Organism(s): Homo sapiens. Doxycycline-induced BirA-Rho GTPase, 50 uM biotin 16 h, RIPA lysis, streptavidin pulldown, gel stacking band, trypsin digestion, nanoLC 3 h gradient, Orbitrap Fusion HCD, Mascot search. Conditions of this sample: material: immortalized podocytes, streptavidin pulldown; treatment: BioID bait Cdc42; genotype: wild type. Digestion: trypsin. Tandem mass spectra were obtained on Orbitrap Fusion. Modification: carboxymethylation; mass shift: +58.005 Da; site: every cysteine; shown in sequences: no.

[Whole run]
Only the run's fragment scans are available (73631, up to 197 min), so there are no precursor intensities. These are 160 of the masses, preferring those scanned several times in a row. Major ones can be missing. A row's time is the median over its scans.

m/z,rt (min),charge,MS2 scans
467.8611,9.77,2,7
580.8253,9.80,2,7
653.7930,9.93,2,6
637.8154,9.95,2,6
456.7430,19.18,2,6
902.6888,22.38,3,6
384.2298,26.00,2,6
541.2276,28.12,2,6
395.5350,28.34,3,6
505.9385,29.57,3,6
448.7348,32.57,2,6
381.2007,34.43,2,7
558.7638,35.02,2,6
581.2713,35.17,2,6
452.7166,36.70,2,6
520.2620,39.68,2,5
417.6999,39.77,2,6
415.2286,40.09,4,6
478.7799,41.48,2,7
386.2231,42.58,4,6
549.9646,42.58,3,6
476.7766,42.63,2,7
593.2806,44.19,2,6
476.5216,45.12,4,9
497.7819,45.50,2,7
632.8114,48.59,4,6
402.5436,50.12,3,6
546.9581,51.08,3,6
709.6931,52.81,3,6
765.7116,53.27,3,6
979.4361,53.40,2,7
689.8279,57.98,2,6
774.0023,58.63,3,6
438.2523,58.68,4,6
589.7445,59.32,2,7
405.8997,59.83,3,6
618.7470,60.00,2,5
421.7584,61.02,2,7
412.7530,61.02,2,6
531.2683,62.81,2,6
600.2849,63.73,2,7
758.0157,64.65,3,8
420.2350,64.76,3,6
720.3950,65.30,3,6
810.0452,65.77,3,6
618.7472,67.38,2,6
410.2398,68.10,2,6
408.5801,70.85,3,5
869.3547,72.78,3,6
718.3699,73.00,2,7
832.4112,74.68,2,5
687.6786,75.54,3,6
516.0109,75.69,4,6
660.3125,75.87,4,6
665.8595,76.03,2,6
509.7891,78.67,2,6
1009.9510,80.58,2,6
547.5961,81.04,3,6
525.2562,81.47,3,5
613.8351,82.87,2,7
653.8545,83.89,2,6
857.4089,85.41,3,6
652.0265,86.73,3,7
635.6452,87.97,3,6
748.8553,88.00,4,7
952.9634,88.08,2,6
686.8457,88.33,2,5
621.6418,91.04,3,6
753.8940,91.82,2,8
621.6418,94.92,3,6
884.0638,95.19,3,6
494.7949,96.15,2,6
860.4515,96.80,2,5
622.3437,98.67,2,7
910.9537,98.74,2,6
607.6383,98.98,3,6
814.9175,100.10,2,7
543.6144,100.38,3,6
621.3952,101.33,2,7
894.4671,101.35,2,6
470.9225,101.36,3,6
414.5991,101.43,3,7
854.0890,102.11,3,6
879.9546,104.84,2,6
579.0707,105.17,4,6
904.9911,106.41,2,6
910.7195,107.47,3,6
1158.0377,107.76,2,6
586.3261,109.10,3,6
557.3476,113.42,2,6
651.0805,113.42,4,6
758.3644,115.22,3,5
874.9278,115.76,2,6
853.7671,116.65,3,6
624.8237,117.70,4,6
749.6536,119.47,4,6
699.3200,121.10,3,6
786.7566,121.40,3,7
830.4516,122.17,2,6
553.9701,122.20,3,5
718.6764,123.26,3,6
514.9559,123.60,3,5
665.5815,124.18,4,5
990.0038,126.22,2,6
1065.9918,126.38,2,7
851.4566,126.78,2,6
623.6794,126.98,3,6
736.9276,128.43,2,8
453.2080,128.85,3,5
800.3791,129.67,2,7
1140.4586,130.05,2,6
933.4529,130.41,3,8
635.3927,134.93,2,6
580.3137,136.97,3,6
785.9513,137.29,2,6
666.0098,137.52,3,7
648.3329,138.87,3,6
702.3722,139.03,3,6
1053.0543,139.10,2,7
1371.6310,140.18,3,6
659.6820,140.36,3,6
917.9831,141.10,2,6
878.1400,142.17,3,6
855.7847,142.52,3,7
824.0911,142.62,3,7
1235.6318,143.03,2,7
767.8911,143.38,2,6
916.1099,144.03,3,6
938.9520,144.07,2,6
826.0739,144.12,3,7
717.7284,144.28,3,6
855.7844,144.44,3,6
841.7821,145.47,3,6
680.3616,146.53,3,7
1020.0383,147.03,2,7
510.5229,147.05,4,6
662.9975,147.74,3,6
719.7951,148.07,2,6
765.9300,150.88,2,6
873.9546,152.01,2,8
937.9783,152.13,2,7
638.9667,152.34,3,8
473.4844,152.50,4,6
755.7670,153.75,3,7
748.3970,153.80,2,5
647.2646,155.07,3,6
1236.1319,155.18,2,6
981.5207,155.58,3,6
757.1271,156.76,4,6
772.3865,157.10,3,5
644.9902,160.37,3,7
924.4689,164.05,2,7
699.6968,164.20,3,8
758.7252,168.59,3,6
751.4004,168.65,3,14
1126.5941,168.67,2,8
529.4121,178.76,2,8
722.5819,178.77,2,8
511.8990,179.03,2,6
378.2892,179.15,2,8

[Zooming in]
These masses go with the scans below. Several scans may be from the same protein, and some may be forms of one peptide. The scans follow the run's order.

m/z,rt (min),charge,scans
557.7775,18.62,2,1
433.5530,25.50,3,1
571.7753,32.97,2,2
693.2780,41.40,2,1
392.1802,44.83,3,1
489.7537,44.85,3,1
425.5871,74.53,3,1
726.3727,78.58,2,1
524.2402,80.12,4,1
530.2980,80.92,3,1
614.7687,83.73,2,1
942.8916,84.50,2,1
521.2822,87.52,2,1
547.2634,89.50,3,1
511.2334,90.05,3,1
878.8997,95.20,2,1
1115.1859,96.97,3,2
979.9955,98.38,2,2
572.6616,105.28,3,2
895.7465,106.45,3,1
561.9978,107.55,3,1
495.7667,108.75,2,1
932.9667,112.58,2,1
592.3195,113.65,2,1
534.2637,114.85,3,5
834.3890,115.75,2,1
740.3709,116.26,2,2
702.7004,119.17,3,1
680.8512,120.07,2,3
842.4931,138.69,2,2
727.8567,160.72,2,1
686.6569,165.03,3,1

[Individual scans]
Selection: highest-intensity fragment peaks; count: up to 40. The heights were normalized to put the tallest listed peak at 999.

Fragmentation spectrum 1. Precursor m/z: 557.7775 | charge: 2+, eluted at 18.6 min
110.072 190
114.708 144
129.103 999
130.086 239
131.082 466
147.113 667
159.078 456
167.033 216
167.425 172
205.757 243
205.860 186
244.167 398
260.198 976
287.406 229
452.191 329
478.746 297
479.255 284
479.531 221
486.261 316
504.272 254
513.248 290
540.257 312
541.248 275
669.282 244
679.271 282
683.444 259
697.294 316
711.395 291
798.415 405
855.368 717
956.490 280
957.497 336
Interpreted peaks: y1-H2O (129.103) | y2 (260.198) | b9 (855.368) | y1 (147.113) | a2 (131.082) | b2 (159.078) | y7 (798.415) | y9 M+1 (957.497) | int. HQAD (452.191) | y9 2+ (478.746) | y6 (711.395) | a6 (513.248) | y9 (956.490) | b6 (541.248) | y1-NH3 (130.086) | immonium H (110.072)
Candidate: SASASHQADIK
How sure: 99%
Competing matches: n/a

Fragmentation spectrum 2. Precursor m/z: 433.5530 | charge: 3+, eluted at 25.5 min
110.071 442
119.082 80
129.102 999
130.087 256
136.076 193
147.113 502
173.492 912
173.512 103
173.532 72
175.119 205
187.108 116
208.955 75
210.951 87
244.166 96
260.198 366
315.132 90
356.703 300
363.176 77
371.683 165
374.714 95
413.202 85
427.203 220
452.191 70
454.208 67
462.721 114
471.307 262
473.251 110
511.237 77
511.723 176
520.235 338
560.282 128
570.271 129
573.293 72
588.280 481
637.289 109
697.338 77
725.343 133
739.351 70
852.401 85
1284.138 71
Compared with scan 1, this peptide measures about 184.10 Da heavier. Recurring here: that scan's y1 and y2. Moved by the same mass: scan 1's b6 to 725.343 (b7 here).
Interpreted peaks: y1-H2O (129.102) | y1 (147.113) | b6 (588.280) | immonium H (110.071) | y2 (260.198) | b10 2+ (520.235) | y1-NH3 (130.087) | b8 2+ (427.203) | b10-NH3 2+ (511.723) | b7 (725.343) | b6-H2O (570.271) | a6 (560.282) | b9 2+ (462.721) | b5 (473.251) | int. QAD (315.132) | b7 2+ (363.176) | b10-H2O 2+ (511.237) | int. AS(+27.99)HQ (452.191) | b9-NH3 2+ (454.208)
Candidate: RSASAS(+27.99)HQADIK
How sure: 70%
Competing matches: (+27.99)-RSASASHQADIK 5%; RS(+27.99)ASASHQADIK 5%; RSAS(+27.99)ASHQADIK 5%
Too few site-determining ions to place the modification firmly.

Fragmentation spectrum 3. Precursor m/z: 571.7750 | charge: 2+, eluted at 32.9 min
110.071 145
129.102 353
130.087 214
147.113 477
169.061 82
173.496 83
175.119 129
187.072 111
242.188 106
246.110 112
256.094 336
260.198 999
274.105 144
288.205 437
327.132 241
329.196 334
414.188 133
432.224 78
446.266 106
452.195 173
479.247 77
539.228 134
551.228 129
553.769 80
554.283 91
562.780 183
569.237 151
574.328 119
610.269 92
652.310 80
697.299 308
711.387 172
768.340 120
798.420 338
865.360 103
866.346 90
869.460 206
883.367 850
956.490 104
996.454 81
Compared with scan 1, the neutral mass is about 27.99 Da heavier. Shared peaks include that scan's y1, y2, y6, y7 and y9. Shifted by that mass: scan 1's b2 to 187.072, b6 to 569.237, b9 to 883.367.
Interpreted peaks: y2 (260.198) | b9 (883.367) | y1 (147.113) | y1-H2O (129.102) | y7 (798.420) | b3-H2O (256.094) | b7 (697.299) | b4-H2O (327.132) | y1-NH3 (130.087) | y8 (869.460) | p-H2O 2+ (562.780) | int. HQAD (452.195) | y6 (711.387) | b6 (569.237) | immonium H (110.071) | b3 (274.105) | b6-H2O (551.228) | b8 (768.340) | y5 (574.328) | a3 (246.110) | b2 (187.072) | y2-H2O (242.188) | y4 (446.266) | y9 (956.490) | b9-H2O (865.360) | b9-NH3 (866.346) | b2-H2O (169.061) | b10 (996.454)
Candidate: (+27.99)-SASASHQADIK
How sure: 90%
Competing matches: n/a

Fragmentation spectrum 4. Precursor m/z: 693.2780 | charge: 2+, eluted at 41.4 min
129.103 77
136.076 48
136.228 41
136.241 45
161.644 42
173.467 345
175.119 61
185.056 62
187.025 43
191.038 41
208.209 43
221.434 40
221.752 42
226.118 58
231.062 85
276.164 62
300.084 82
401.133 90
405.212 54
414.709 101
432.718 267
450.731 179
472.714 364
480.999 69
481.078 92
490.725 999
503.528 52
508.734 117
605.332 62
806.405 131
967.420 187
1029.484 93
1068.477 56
Interpreted peaks: y8 (967.420) | y7 (806.405) | b4-H2O (401.133) | b2 (231.062) | b3-H2O (300.084) | y2 (276.164) | y5 (605.332) | y1 (175.119) | y9 (1068.477) | y3 (405.212)
Candidate: DDSTCNSTVETR
How sure: 99%
Competing matches: n/a

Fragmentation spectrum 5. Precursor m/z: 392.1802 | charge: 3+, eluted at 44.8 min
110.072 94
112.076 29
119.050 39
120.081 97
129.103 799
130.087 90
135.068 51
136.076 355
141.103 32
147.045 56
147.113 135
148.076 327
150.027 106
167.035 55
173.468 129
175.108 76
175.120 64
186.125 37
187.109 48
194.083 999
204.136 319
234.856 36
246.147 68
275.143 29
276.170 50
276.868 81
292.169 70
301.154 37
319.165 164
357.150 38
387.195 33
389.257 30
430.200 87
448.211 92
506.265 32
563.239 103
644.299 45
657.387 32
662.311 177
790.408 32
Interpreted peaks: none
Candidate: none found

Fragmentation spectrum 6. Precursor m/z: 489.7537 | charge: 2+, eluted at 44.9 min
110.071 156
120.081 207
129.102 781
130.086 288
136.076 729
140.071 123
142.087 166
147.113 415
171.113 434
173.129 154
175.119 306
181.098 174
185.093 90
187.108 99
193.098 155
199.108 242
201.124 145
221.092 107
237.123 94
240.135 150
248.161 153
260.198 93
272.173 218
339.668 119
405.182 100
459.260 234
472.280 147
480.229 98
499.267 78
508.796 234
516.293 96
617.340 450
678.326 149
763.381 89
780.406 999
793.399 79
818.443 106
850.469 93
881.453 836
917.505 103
Interpreted peaks: none
Candidate: not identified

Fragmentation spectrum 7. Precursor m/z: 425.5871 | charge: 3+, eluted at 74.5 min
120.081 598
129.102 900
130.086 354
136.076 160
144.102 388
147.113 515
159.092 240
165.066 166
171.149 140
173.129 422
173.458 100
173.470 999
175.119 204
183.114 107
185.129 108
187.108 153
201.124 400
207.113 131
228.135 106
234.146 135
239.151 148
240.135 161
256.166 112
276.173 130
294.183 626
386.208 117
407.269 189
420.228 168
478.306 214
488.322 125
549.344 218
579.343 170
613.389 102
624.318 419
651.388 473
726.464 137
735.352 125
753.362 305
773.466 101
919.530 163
Interpreted peaks: y1-H2O (129.102) | y2 (294.183) | immonium F (120.081) | y1 (147.113) | y1-NH3 (130.086) | y5 (549.344) | y4 (478.306) | y3 (407.269) | y10-H2O 2+ (579.343) | y8 (919.530) | y2-H2O (276.173) | int. QKE (386.208) | int. LAA (256.166) | b2 (228.135) | y7-NH3 (773.466)
Candidate: VQKEQLAAIFK
How sure: 99%
Competing matches: n/a

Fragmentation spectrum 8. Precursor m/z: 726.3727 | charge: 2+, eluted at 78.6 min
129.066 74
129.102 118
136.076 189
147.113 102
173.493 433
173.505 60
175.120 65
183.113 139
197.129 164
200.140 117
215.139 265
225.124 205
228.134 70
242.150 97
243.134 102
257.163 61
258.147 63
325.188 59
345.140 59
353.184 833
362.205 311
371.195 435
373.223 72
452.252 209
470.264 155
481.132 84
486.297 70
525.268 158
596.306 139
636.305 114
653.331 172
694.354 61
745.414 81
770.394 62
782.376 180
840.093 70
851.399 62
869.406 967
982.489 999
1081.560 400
Interpreted peaks: y8 (982.489) | y7 (869.406) | b3-H2O (353.184) | b3 (371.195) | y9 (1081.560) | y3 (362.205) | a2 (215.139) | b4-H2O (452.252) | b2-H2O (225.124) | immonium Y (136.076) | y6 (782.376) | y5 (653.331) | y4 (525.268) | b4 (470.264) | y10-H2O 2+ (596.306) | y1-H2O (129.102) | int. QV-CO (200.140) | y5-NH3 (636.305) | b2 (243.134) | y1 (147.113) | int. LQ (242.150) | int. QV (228.134) | y2-NH3 (258.147) | y7-H2O (851.399) | y2-H2O (257.163) | int. SEQ (345.140)
Candidate: ELQVLSEQYSQK
How sure: 99%
Competing matches: n/a

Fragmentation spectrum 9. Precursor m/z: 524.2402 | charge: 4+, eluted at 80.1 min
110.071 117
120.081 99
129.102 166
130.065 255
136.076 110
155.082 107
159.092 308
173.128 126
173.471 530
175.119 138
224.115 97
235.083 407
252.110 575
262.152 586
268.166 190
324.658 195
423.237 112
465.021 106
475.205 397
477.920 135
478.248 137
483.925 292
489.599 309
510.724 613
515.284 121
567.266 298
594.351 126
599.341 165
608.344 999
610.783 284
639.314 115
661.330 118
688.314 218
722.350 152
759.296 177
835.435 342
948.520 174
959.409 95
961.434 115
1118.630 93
Interpreted peaks: y9 2+ (510.724) | y2 (262.152) | y8 2+ (475.205) | immonium W (159.092) | y10 2+ (567.266) | y11 2+ (610.783) | b6 (688.314) | y5 2+ (324.658) | y1 (175.119) | b8 (961.434)
Candidate: KDELSDWSLAGEDDRDSR
How sure: 90%
Competing matches: n/a

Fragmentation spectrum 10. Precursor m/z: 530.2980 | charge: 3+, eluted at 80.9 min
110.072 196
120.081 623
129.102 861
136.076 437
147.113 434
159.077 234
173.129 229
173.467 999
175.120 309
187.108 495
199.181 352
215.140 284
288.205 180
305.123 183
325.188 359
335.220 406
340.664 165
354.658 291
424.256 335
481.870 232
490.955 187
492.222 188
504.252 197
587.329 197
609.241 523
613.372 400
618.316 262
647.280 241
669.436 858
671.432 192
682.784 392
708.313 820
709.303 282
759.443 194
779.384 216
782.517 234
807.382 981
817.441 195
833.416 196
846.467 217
Interpreted peaks: b7 (807.382) | y1-H2O (129.102) | y7 (669.436) | b6 (708.313) | b5 (609.241) | y1 (147.113) | y7 2+ (335.220) | int. PAGV (325.188) | int. PAGVV (424.256) | b6 2+ (354.658) | y8 (782.517) | y3 2+ (173.129) | a7 (779.384) | immonium H (110.072) | b5 2+ (305.123)
Candidate: (+27.99)-HRDGDVVLPAGVVVK
How sure: 30%
Competing matches: another sequence or form 70%

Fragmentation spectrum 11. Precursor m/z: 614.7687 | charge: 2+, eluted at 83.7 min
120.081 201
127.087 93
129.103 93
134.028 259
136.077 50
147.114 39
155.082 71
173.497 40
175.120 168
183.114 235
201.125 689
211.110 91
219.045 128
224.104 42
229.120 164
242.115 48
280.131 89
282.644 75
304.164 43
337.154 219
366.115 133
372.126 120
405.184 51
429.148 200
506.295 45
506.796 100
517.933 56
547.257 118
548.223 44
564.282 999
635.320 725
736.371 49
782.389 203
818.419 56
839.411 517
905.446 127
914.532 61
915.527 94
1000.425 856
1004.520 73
Interpreted peaks: y4 (564.282) | y8 (1000.425) | y5 (635.320) | a2 (201.125) | y7 (839.411) | y6 (782.389) | immonium F (120.081) | b4-H2O (429.148) | y1 (175.120) | b2 (229.120) | int. CGF (366.115) | int. CG (219.045) | b3-H2O (372.126) | y4-NH3 (547.257) | b2-H2O (211.110) | immonium Y (136.077) | y2 (304.164)
Candidate: EVCGFAPYER
How sure: 99%
Competing matches: n/a

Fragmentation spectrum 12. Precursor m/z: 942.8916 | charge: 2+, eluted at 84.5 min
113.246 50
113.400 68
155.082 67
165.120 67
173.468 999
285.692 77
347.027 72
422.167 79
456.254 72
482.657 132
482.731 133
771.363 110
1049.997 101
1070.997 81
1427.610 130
Interpreted peaks: y13 (1427.610) | y7 (771.363) | b2 (155.082)
Candidate: GPSSEGPEEEDGEGFSFK
How sure: 60%
Competing matches: another sequence or form 40%

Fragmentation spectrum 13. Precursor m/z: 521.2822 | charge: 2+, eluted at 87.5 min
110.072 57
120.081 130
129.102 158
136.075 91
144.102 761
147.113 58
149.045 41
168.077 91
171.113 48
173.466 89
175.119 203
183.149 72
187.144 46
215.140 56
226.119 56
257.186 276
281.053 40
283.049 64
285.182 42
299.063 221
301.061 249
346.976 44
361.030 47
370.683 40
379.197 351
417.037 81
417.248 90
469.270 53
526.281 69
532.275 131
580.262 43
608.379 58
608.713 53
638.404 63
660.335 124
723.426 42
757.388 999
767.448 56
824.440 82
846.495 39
Interpreted peaks: none
Candidate: none found

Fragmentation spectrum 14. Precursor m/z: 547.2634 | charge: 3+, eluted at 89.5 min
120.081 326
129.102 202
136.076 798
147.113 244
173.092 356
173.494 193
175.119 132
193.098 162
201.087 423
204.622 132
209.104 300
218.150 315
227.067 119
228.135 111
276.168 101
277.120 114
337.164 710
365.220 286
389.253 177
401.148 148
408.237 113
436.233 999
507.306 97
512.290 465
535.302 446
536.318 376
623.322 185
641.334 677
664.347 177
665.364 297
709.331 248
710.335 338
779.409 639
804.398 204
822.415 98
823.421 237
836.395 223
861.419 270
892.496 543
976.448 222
Interpreted peaks: b4 (436.233) | immonium Y (136.076) | b3 (337.164) | y5 (641.334) | y4 (512.290) | b5 (535.302) | immonium F (120.081) | y2 (218.150) | b2 (209.104) | y3 (365.220) | y7 (861.419) | y1 (147.113) | b8 (836.395) | y8 (976.448) | y6 (804.398) | y1-H2O (129.102) | y5-H2O (623.322) | b6 (664.347) | int. EF (277.120) | a4 (408.237) | int. QV (228.135) | a5 (507.306)
Candidate: AHQVVEDGYEFFAK
How sure: 99%
Competing matches: n/a
Probably co-isolated: AELNEFLTR [z=2] - y1 (175.119) | b2 (201.087) | y2 (276.168) | y3 (389.253) | y5 (665.364) | y6 (779.409) | y7 (892.496)

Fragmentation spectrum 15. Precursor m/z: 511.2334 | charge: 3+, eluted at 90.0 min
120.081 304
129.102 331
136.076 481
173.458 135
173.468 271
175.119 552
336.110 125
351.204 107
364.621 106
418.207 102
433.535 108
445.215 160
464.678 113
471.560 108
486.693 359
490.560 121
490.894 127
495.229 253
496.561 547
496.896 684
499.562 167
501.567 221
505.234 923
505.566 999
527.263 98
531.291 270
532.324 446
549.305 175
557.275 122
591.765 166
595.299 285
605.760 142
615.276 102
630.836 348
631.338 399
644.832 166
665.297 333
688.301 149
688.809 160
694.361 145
Interpreted peaks: none
Candidate: not identified

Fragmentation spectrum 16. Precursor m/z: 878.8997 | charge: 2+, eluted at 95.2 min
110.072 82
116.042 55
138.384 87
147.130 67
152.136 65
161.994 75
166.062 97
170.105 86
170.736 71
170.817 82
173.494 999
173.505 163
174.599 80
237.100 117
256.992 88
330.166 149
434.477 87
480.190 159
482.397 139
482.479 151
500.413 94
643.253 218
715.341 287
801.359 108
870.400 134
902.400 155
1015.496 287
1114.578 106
Interpreted peaks: y8 (1015.496) | b5 (643.253) | b4 (480.190) | y7 (902.400) | p-NH3 2+ (870.400) | b2 (237.100) | y6 (801.359) | y9 (1114.578) | b1 (166.062) | immonium H (110.072)
Candidate: (+27.99)-HAQDYVLTYNYEGR
How sure: 90%
Competing matches: n/a

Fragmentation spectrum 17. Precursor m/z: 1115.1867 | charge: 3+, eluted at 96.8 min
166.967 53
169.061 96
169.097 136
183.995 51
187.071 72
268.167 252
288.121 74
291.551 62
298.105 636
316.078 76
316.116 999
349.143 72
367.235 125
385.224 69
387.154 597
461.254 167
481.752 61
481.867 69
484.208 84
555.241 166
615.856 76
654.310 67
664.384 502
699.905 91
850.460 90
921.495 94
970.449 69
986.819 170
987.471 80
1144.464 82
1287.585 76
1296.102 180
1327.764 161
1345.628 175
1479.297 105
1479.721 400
Interpreted peaks: b3 (316.116) | b3-H2O (298.105) | b4 (387.154) | y12 2+ (664.384) | int. PAV (268.167) | y23 2+ (1296.102) | y24 2+ (1345.628) | y8 2+ (461.254) | b6 (555.241) | y12 (1327.764) | int. AP (169.097) | int. PAVV (367.235) | b2-H2O (169.061) | y8 (921.495) | y13 2+ (699.905) | y7 (850.460) | b5 (484.208) | y11 2+ (615.856) | y23-NH3 2+ (1287.585) | a3 (288.121) | b2 (187.071) | y3 (385.224) | b7 (654.310)
Candidate: (+27.99)-GTEAPAVVTEEEDDDEETAPPVIAPRPDHTK
How sure: 40%
Competing matches: another sequence or form 60%

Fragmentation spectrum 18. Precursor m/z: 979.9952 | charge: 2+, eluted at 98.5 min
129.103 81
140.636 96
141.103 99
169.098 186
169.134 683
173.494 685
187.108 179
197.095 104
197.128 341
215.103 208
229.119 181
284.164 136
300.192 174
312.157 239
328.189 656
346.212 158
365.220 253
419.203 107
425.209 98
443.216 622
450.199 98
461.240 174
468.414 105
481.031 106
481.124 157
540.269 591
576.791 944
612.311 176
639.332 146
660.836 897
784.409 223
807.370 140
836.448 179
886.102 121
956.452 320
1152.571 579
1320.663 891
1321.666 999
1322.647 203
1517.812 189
Interpreted peaks: y14 M+1 (1321.666) | y12 2+ (576.791) | y14 2+ (660.836) | y14 (1320.663) | int. PV-CO (169.134) | b3 (328.189) | b4 (443.216) | b5 (540.269) | y12 (1152.571) | int. PV (197.128) | y10 (956.452) | int. PVPA (365.220) | int. DPV (312.157) | y8 (784.409) | b2 (215.103) | int. PA (169.098) | int. ID (229.119) | a2 (187.108) | y13 2+ (612.311) | a3 (300.192) | y5 (461.240) | y4 (346.212) | b6 (639.332) | b2-H2O (197.095) | int. PA-CO (141.103) | b4-H2O (425.209) | y1-H2O (129.103)
Candidate: (+27.99)-SVIDPVPAPVGDSHVDGAAK
How sure: 85%
Competing matches: another sequence or form 15%

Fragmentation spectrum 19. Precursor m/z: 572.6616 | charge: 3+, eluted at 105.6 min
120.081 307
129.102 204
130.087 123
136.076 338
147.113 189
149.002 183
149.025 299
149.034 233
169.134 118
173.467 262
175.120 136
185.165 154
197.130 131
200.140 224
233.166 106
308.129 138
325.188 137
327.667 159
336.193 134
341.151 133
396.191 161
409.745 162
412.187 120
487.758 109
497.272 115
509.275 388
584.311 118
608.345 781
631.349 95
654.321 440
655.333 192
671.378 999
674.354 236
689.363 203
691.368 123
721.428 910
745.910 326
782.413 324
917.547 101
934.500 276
Interpreted peaks: none
Candidate: unidentified

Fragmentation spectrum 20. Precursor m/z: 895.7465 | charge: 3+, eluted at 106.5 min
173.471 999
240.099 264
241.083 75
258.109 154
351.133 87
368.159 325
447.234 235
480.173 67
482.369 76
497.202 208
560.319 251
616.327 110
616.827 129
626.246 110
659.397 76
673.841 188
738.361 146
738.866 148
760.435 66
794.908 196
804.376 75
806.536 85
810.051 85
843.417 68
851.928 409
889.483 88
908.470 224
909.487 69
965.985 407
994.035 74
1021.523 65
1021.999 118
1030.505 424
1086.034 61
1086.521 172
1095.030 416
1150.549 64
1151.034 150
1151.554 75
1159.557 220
Interpreted peaks: y19 2+ (1030.505) | y20 2+ (1095.030) | y16 2+ (851.928) | y18 2+ (965.985) | b3 (368.159) | b2 (240.099) | y6 (560.319) | y5 (447.234) | y17 2+ (908.470) | y21 2+ (1159.557) | b4 (497.202) | y15 2+ (794.908) | y13 2+ (673.841) | y20-NH3 2+ (1086.521) | int. QE (258.109) | y21-NH3 2+ (1151.034) | y14 2+ M+1 (738.866) | y14 2+ (738.361) | y12 2+ M+1 (616.827) | y19-NH3 2+ (1021.999) | b5 (626.246) | y12 2+ (616.327) | y9 (889.483) | b3-NH3 (351.133) | y16-NH3 2+ (843.417) | b4-NH3 (480.173) | y8 (760.435) | y21-H2O 2+ (1150.549)
Candidate: (-17.03)-QQQEEEDLNLEDRGEETVLGGGTR
How sure: 99%
Competing matches: n/a

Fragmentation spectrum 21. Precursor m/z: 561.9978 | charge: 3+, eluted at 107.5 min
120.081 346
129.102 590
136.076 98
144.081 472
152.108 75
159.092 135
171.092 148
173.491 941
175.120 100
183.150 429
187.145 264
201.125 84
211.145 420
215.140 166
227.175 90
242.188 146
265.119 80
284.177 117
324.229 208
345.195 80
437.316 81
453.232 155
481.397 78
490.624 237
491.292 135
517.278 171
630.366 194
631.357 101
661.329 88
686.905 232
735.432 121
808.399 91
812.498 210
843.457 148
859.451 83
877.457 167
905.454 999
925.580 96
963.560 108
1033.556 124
Interpreted peaks: y8 (905.454) | immonium F (120.081) | a2 (187.145) | y13 3+ (490.624) | y12 2+ (686.905) | int. PLI (324.229) | y11 2+ (630.366) | y9 2+ (517.278) | b2 (215.140) | y8 2+ (453.232) | y9 (1033.556) | y13 2+ (735.432) | y1 (175.120) | y7 (808.399) | y6 (661.329) | int. PLIL (437.316)
Candidate: LTPLILKPFGNS(+27.99)ISR
How sure: 45%
Competing matches: LTPLILKPFGNSIS(+27.99)R 45%; another sequence or form 10%
Too few site-determining ions to place the modification firmly.

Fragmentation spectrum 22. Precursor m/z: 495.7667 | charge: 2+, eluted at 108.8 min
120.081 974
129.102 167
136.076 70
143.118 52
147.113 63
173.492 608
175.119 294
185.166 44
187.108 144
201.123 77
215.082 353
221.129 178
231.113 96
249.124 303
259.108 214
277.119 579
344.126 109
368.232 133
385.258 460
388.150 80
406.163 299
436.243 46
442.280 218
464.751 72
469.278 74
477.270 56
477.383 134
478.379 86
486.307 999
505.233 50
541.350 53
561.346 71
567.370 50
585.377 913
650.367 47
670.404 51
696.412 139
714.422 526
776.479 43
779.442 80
Interpreted peaks: y4 (486.307) | immonium F (120.081) | y5 (585.377) | b2 (277.119) | y6 (714.422) | y3 (385.258) | a2 (249.124) | b3 (406.163) | y1 (175.119) | b2-H2O (259.108) | y6-H2O (696.412) | y3-NH3 (368.232) | b3-H2O (388.150) | int. VT (201.123) | y4-NH3 (469.278) | y5-H2O (567.370) | b4 (505.233)
Candidate: (+27.99)-TFEVTPIR
How sure: 85%
Competing matches: another sequence or form 15%

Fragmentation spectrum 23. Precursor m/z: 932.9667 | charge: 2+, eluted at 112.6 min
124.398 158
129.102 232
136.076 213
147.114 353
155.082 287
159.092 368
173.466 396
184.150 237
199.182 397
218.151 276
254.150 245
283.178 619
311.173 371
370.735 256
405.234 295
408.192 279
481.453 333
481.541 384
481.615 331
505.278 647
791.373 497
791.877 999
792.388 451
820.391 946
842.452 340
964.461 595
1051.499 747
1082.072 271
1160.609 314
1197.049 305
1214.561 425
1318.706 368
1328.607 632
Interpreted peaks: y9 (1051.499) | y4 (505.278) | y11 (1328.607) | y8 (964.461) | y14 2+ (791.373) | y10 (1214.561) | a2 (199.182) | int. GPGV (311.173) | immonium W (159.092) | y1 (147.114) | y2 (218.151) | int. PGV (254.150) | y1-H2O (129.102) | immonium Y (136.076)
Candidate: LLGPGVNYSGCQITWAK
How sure: 99%
Competing matches: n/a

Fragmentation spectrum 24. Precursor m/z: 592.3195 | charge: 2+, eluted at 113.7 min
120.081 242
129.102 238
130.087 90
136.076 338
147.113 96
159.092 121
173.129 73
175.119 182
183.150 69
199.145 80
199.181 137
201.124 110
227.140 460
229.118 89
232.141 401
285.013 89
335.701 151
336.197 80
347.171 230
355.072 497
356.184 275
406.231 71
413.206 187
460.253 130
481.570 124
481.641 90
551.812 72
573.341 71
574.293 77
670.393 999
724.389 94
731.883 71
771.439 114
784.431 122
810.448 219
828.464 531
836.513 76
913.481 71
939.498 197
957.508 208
Interpreted peaks: y6 (670.393) | y8 (828.464) | b2 (227.140) | y2 (232.141) | b3 (356.184) | y3 (347.171) | y8-H2O (810.448) | y9 (957.508) | y9-H2O (939.498) | b4 (413.206) | y1 (175.119) | y6 2+ (335.701) | y4 (460.253) | y7 (771.439) | int. VE-CO (201.124) | b7 (724.389) | int. VE (229.118) | a2 (199.145) | y5 (573.341)
Candidate: (+27.99)-VVEGTPLIDGR
How sure: 85%
Competing matches: another sequence or form 15%

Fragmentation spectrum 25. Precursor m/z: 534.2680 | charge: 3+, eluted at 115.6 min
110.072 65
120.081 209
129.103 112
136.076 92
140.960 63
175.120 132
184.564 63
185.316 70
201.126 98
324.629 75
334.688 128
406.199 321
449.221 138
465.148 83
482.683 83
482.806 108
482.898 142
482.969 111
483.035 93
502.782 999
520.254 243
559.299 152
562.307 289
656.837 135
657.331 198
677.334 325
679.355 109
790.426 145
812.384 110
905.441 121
Interpreted peaks: y5 (677.334) | b6 2+ (406.199) | y4 (562.307) | b8 2+ (520.254) | immonium F (120.081) | b4 (559.299) | y6 (790.426) | y3 (449.221) | y10 2+ (656.837) | y1 (175.120) | y7 (905.441) | immonium H (110.072)
Candidate: (+27.99)-FLNRHDLDLICR
How sure: 85%
Competing matches: another sequence or form 15%

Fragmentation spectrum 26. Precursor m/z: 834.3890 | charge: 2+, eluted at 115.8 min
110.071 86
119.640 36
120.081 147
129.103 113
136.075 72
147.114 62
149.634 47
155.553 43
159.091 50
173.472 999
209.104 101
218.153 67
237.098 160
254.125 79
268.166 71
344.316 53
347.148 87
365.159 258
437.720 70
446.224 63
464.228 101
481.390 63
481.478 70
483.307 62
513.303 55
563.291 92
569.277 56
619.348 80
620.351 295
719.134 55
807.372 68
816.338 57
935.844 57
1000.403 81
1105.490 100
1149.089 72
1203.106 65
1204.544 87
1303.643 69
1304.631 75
Compared with scan 14, this peptide measures about 28.00 Da heavier. Recurring here: that scan's y1 and y2. Moved by the same mass: scan 14's b2 to 237.098, b3 to 365.159, b4 to 464.228, b5 to 563.291.
Interpreted peaks: b3 (365.159) | b2 (237.098) | immonium F (120.081) | y1-H2O (129.103) | b4 (464.228) | a2 (209.104) | y9 (1105.490) | b5 (563.291) | y10 (1204.544) | b3-H2O (347.148) | immonium H (110.071) | immonium Y (136.075) | y11 (1303.643) | b7 (807.372) | y2 (218.153) | b4-H2O (446.224) | y1 (147.114)
Candidate: (+27.99)-AHQVVEDGYEFFAK
How sure: 80%
Competing matches: another sequence or form 20%

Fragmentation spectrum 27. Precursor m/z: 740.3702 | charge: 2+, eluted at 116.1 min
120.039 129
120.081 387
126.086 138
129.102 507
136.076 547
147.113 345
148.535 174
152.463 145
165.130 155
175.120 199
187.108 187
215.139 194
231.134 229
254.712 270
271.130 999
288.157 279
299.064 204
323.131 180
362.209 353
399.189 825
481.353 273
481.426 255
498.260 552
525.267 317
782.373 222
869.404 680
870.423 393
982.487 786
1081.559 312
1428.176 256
Against scan 8, this peptide measures about 27.99 Da heavier. The peaks in common include scan 8's y1, y3, y4, y6, y7, y8 and y9. Moved by the same mass: that scan's b2 to 271.130, b3 to 399.189, b4 to 498.260.
Interpreted peaks: b2 (271.130) | b3 (399.189) | y8 (982.487) | y7 (869.404) | b4 (498.260) | immonium Y (136.076) | y1-H2O (129.102) | y3 (362.209) | y1 (147.113) | y4 (525.267) | y9 (1081.559) | y6 (782.373)
Candidate: (+27.99)-ELQVLSEQYSQK
How sure: 90%
Competing matches: n/a

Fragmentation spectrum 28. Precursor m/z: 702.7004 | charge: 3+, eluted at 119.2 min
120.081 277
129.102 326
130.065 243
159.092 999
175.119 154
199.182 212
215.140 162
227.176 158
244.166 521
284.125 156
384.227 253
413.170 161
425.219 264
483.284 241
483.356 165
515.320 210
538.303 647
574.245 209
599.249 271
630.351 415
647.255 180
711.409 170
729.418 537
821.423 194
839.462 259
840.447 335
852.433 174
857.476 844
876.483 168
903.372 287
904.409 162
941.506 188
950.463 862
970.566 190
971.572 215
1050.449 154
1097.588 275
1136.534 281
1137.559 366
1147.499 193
Interpreted peaks: immonium W (159.092) | b9 (950.463) | y8 (857.476) | b5 (538.303) | y7 (729.418) | y2 (244.166) | y6 (630.351) | y8-NH3 (840.447) | y1-H2O (129.102) | b10 (1136.534) | int. PGEEW (599.249) | int. PQAQ (425.219) | y8-H2O (839.462) | y4-H2O (384.227) | y9 M+1 (971.572) | y5 (515.320) | b8 (821.423) | y9 (970.566) | y7-H2O (711.409) | int. PGEE (413.170) | int. PGE (284.125)
Candidate: IPQAQPGEEWLQVDLGTPK
How sure: 99%
Competing matches: n/a

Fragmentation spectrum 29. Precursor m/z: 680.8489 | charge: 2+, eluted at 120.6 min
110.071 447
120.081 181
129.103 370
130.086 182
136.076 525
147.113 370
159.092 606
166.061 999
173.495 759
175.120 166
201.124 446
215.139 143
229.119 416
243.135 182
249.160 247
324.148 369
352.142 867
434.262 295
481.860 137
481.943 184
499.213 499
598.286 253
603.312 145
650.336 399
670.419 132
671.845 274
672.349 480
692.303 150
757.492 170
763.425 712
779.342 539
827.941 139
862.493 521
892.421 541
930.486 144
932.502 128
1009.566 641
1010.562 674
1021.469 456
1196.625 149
Interpreted peaks: b1 (166.061) | b2 (352.142) | y7 (763.425) | y9 M+1 (1010.562) | y9 (1009.566) | immonium W (159.092) | y8 (862.493) | b3 (499.213) | p-NH3 2+ (672.349) | immonium H (110.071) | int. SL (201.124) | y6 (650.336) | y1-H2O (129.103) | y1 (147.113) | a2 (324.148) | y4 (434.262) | p-H2O 2+ (671.845) | b4 (598.286) | y1-NH3 (130.086) | immonium F (120.081) | int. LT (215.139)
Candidate: (+27.99)-HWFVLTDSSLK
How sure: 90%
Competing matches: n/a

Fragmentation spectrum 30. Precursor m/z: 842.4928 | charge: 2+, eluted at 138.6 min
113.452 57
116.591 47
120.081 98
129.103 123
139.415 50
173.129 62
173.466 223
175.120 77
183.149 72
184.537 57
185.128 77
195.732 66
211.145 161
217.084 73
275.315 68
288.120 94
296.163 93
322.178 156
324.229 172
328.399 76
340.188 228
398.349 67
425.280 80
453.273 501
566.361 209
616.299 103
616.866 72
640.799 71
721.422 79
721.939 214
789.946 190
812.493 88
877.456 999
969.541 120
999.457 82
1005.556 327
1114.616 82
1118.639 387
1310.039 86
Interpreted peaks: y8 (877.456) | b4 (453.273) | y10 (1118.639) | y9 (1005.556) | b3 (340.188) | b5 (566.361) | int. PLI (324.229) | int. PL (211.145) | b3-H2O (322.178) | immonium F (120.081) | a4 (425.280) | y1 (175.120) | int. PL-CO (183.149)
Candidate: (+27.99)-LTPLILKPFGNSISR
How sure: 90%
Competing matches: n/a

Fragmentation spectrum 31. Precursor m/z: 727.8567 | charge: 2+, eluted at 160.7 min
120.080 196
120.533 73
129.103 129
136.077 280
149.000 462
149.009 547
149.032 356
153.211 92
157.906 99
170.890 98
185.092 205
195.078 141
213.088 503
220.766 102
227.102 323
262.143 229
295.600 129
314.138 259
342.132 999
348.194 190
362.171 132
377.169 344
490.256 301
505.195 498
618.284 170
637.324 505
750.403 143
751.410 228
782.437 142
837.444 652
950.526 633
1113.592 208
Interpreted peaks: b3 (342.132) | y7 (837.444) | y8 (950.526) | y5 (637.324) | b2 (213.088) | b4 (505.195) | y3 (377.169) | int. PE (227.102) | y4 (490.256) | immonium Y (136.077) | a3 (314.138) | y2 (262.143) | y9 (1113.592) | a2 (185.092) | immonium F (120.080) | int. SLF (348.194) | b5 (618.284) | y6 (750.403) | b2-H2O (195.078) | y1-H2O (129.103)
Candidate: (+27.99)-SPEYLSLFIDDK
How sure: 90%
Competing matches: n/a

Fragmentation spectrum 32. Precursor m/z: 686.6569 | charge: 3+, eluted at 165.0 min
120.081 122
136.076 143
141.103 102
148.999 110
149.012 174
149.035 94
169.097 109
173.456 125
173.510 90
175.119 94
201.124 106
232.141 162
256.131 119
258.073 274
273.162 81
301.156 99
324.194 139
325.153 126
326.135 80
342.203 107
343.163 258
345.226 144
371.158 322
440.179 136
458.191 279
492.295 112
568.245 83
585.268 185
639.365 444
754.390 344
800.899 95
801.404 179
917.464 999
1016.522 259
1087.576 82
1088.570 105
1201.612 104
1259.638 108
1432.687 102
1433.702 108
Interpreted peaks: y7 (917.464) | y5 (639.365) | y6 (754.390) | b3 (371.158) | b4 (458.191) | b2 (258.073) | y8 (1016.522) | a3 (343.163) | y15 2+ M+1 (801.404) | y2 (232.141) | y3 (345.226) | immonium Y (136.076) | b4-H2O (440.179) | immonium F (120.081) | int. SPA (256.131) | y4 (492.295) | int. PA (169.097) | y13 M+1 (1433.702) | int. LS (201.124) | y10 (1201.612) | y13 (1432.687) | int. PA-CO (141.103) | y15 2+ (800.899) | y1 (175.119)
Candidate: (+27.99)-NDLSPASSGNAVYDFFIGR
How sure: 85%
Competing matches: another sequence or form 15%

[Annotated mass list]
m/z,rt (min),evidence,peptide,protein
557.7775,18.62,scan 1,SASASHQADIK,LBR
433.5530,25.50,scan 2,RSASAS(+27.99)HQADIK (site uncertain),LBR
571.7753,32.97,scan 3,(+27.99)-SASASHQADIK,LBR
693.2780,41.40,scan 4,DDSTCNSTVETR,SP110
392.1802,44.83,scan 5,not assigned,-
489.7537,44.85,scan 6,not assigned,-
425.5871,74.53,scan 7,VQKEQLAAIFK,MXRA7
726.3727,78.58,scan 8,ELQVLSEQYSQK,TRIOBP
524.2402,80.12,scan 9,KDELSDWSLAGEDDRDSR,FXR1
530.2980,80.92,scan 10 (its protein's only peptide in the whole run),(+27.99)-HRDGDVVLPAGVVVK (only a guess),"SNIP1, if the peptide is right (rests on one peptide)"
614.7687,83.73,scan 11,EVCGFAPYER,RPL36
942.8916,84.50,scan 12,GPSSEGPEEEDGEGFSFK (uncertain),"MXRA7, if the peptide is right"
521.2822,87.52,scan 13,not assigned,-
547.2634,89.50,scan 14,AHQVVEDGYEFFAK,PPP1CB (or a close relative)
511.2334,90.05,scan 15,not assigned,-
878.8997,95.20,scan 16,(+27.99)-HAQDYVLTYNYEGR,DSC2
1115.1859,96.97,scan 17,(+27.99)-GTEAPAVVTEEEDDDEETAPPVIAPRPDHTK (only a guess),"PAK2, if the peptide is right"
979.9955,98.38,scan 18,(+27.99)-SVIDPVPAPVGDSHVDGAAK,PAK2
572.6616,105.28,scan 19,not assigned,-
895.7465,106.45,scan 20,(-17.03)-QQQEEEDLNLEDRGEETVLGGGTR,GPATCH4
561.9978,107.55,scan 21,LTPLILKPFGNS(+27.99)ISR (site uncertain),LBR
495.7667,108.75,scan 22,(+27.99)-TFEVTPIR,LBR
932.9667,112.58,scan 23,LLGPGVNYSGCQITWAK,STAT3
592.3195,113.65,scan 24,(+27.99)-VVEGTPLIDGR,LBR
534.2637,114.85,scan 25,(+27.99)-FLNRHDLDLICR,PPP1CB
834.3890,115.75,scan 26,(+27.99)-AHQVVEDGYEFFAK (uncertain),"PPP1CB (or a close relative), if the peptide is right"
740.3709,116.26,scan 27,(+27.99)-ELQVLSEQYSQK,TRIOBP
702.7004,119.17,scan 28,IPQAQPGEEWLQVDLGTPK,NRP2
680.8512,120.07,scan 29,(+27.99)-HWFVLTDSSLK,TRIOBP
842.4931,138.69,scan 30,(+27.99)-LTPLILKPFGNSISR,LBR
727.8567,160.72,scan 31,(+27.99)-SPEYLSLFIDDK,CUL3
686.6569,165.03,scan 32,(+27.99)-NDLSPASSGNAVYDFFIGR,LBR

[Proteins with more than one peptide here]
- Scans 1, 2, 3, 21, 22, 24, 30 and 32: 6 peptides of Delta(14)-sterol reductase LBR (LBR, Q14739). These scans cover residues 96-107, 117-131, 196-203, 280-290 and 354-372 of its 615 residues.
- Scans 8, 27 and 29: 2 peptides of TRIO and F-actin-binding protein (TRIOBP, Q9H2D6). These scans cover residues 1810-1820 and 2201-2212 of its 2365 residues.
- Scans 14 and 25: 2 peptides of Serine/threonine-protein phosphatase PP1-beta catalytic subunit (PPP1CB, P62140). These scans cover residues 234-259 of its 327 residues. 1 of the peptides could also come from a close relative. Scan 26 may belong here too.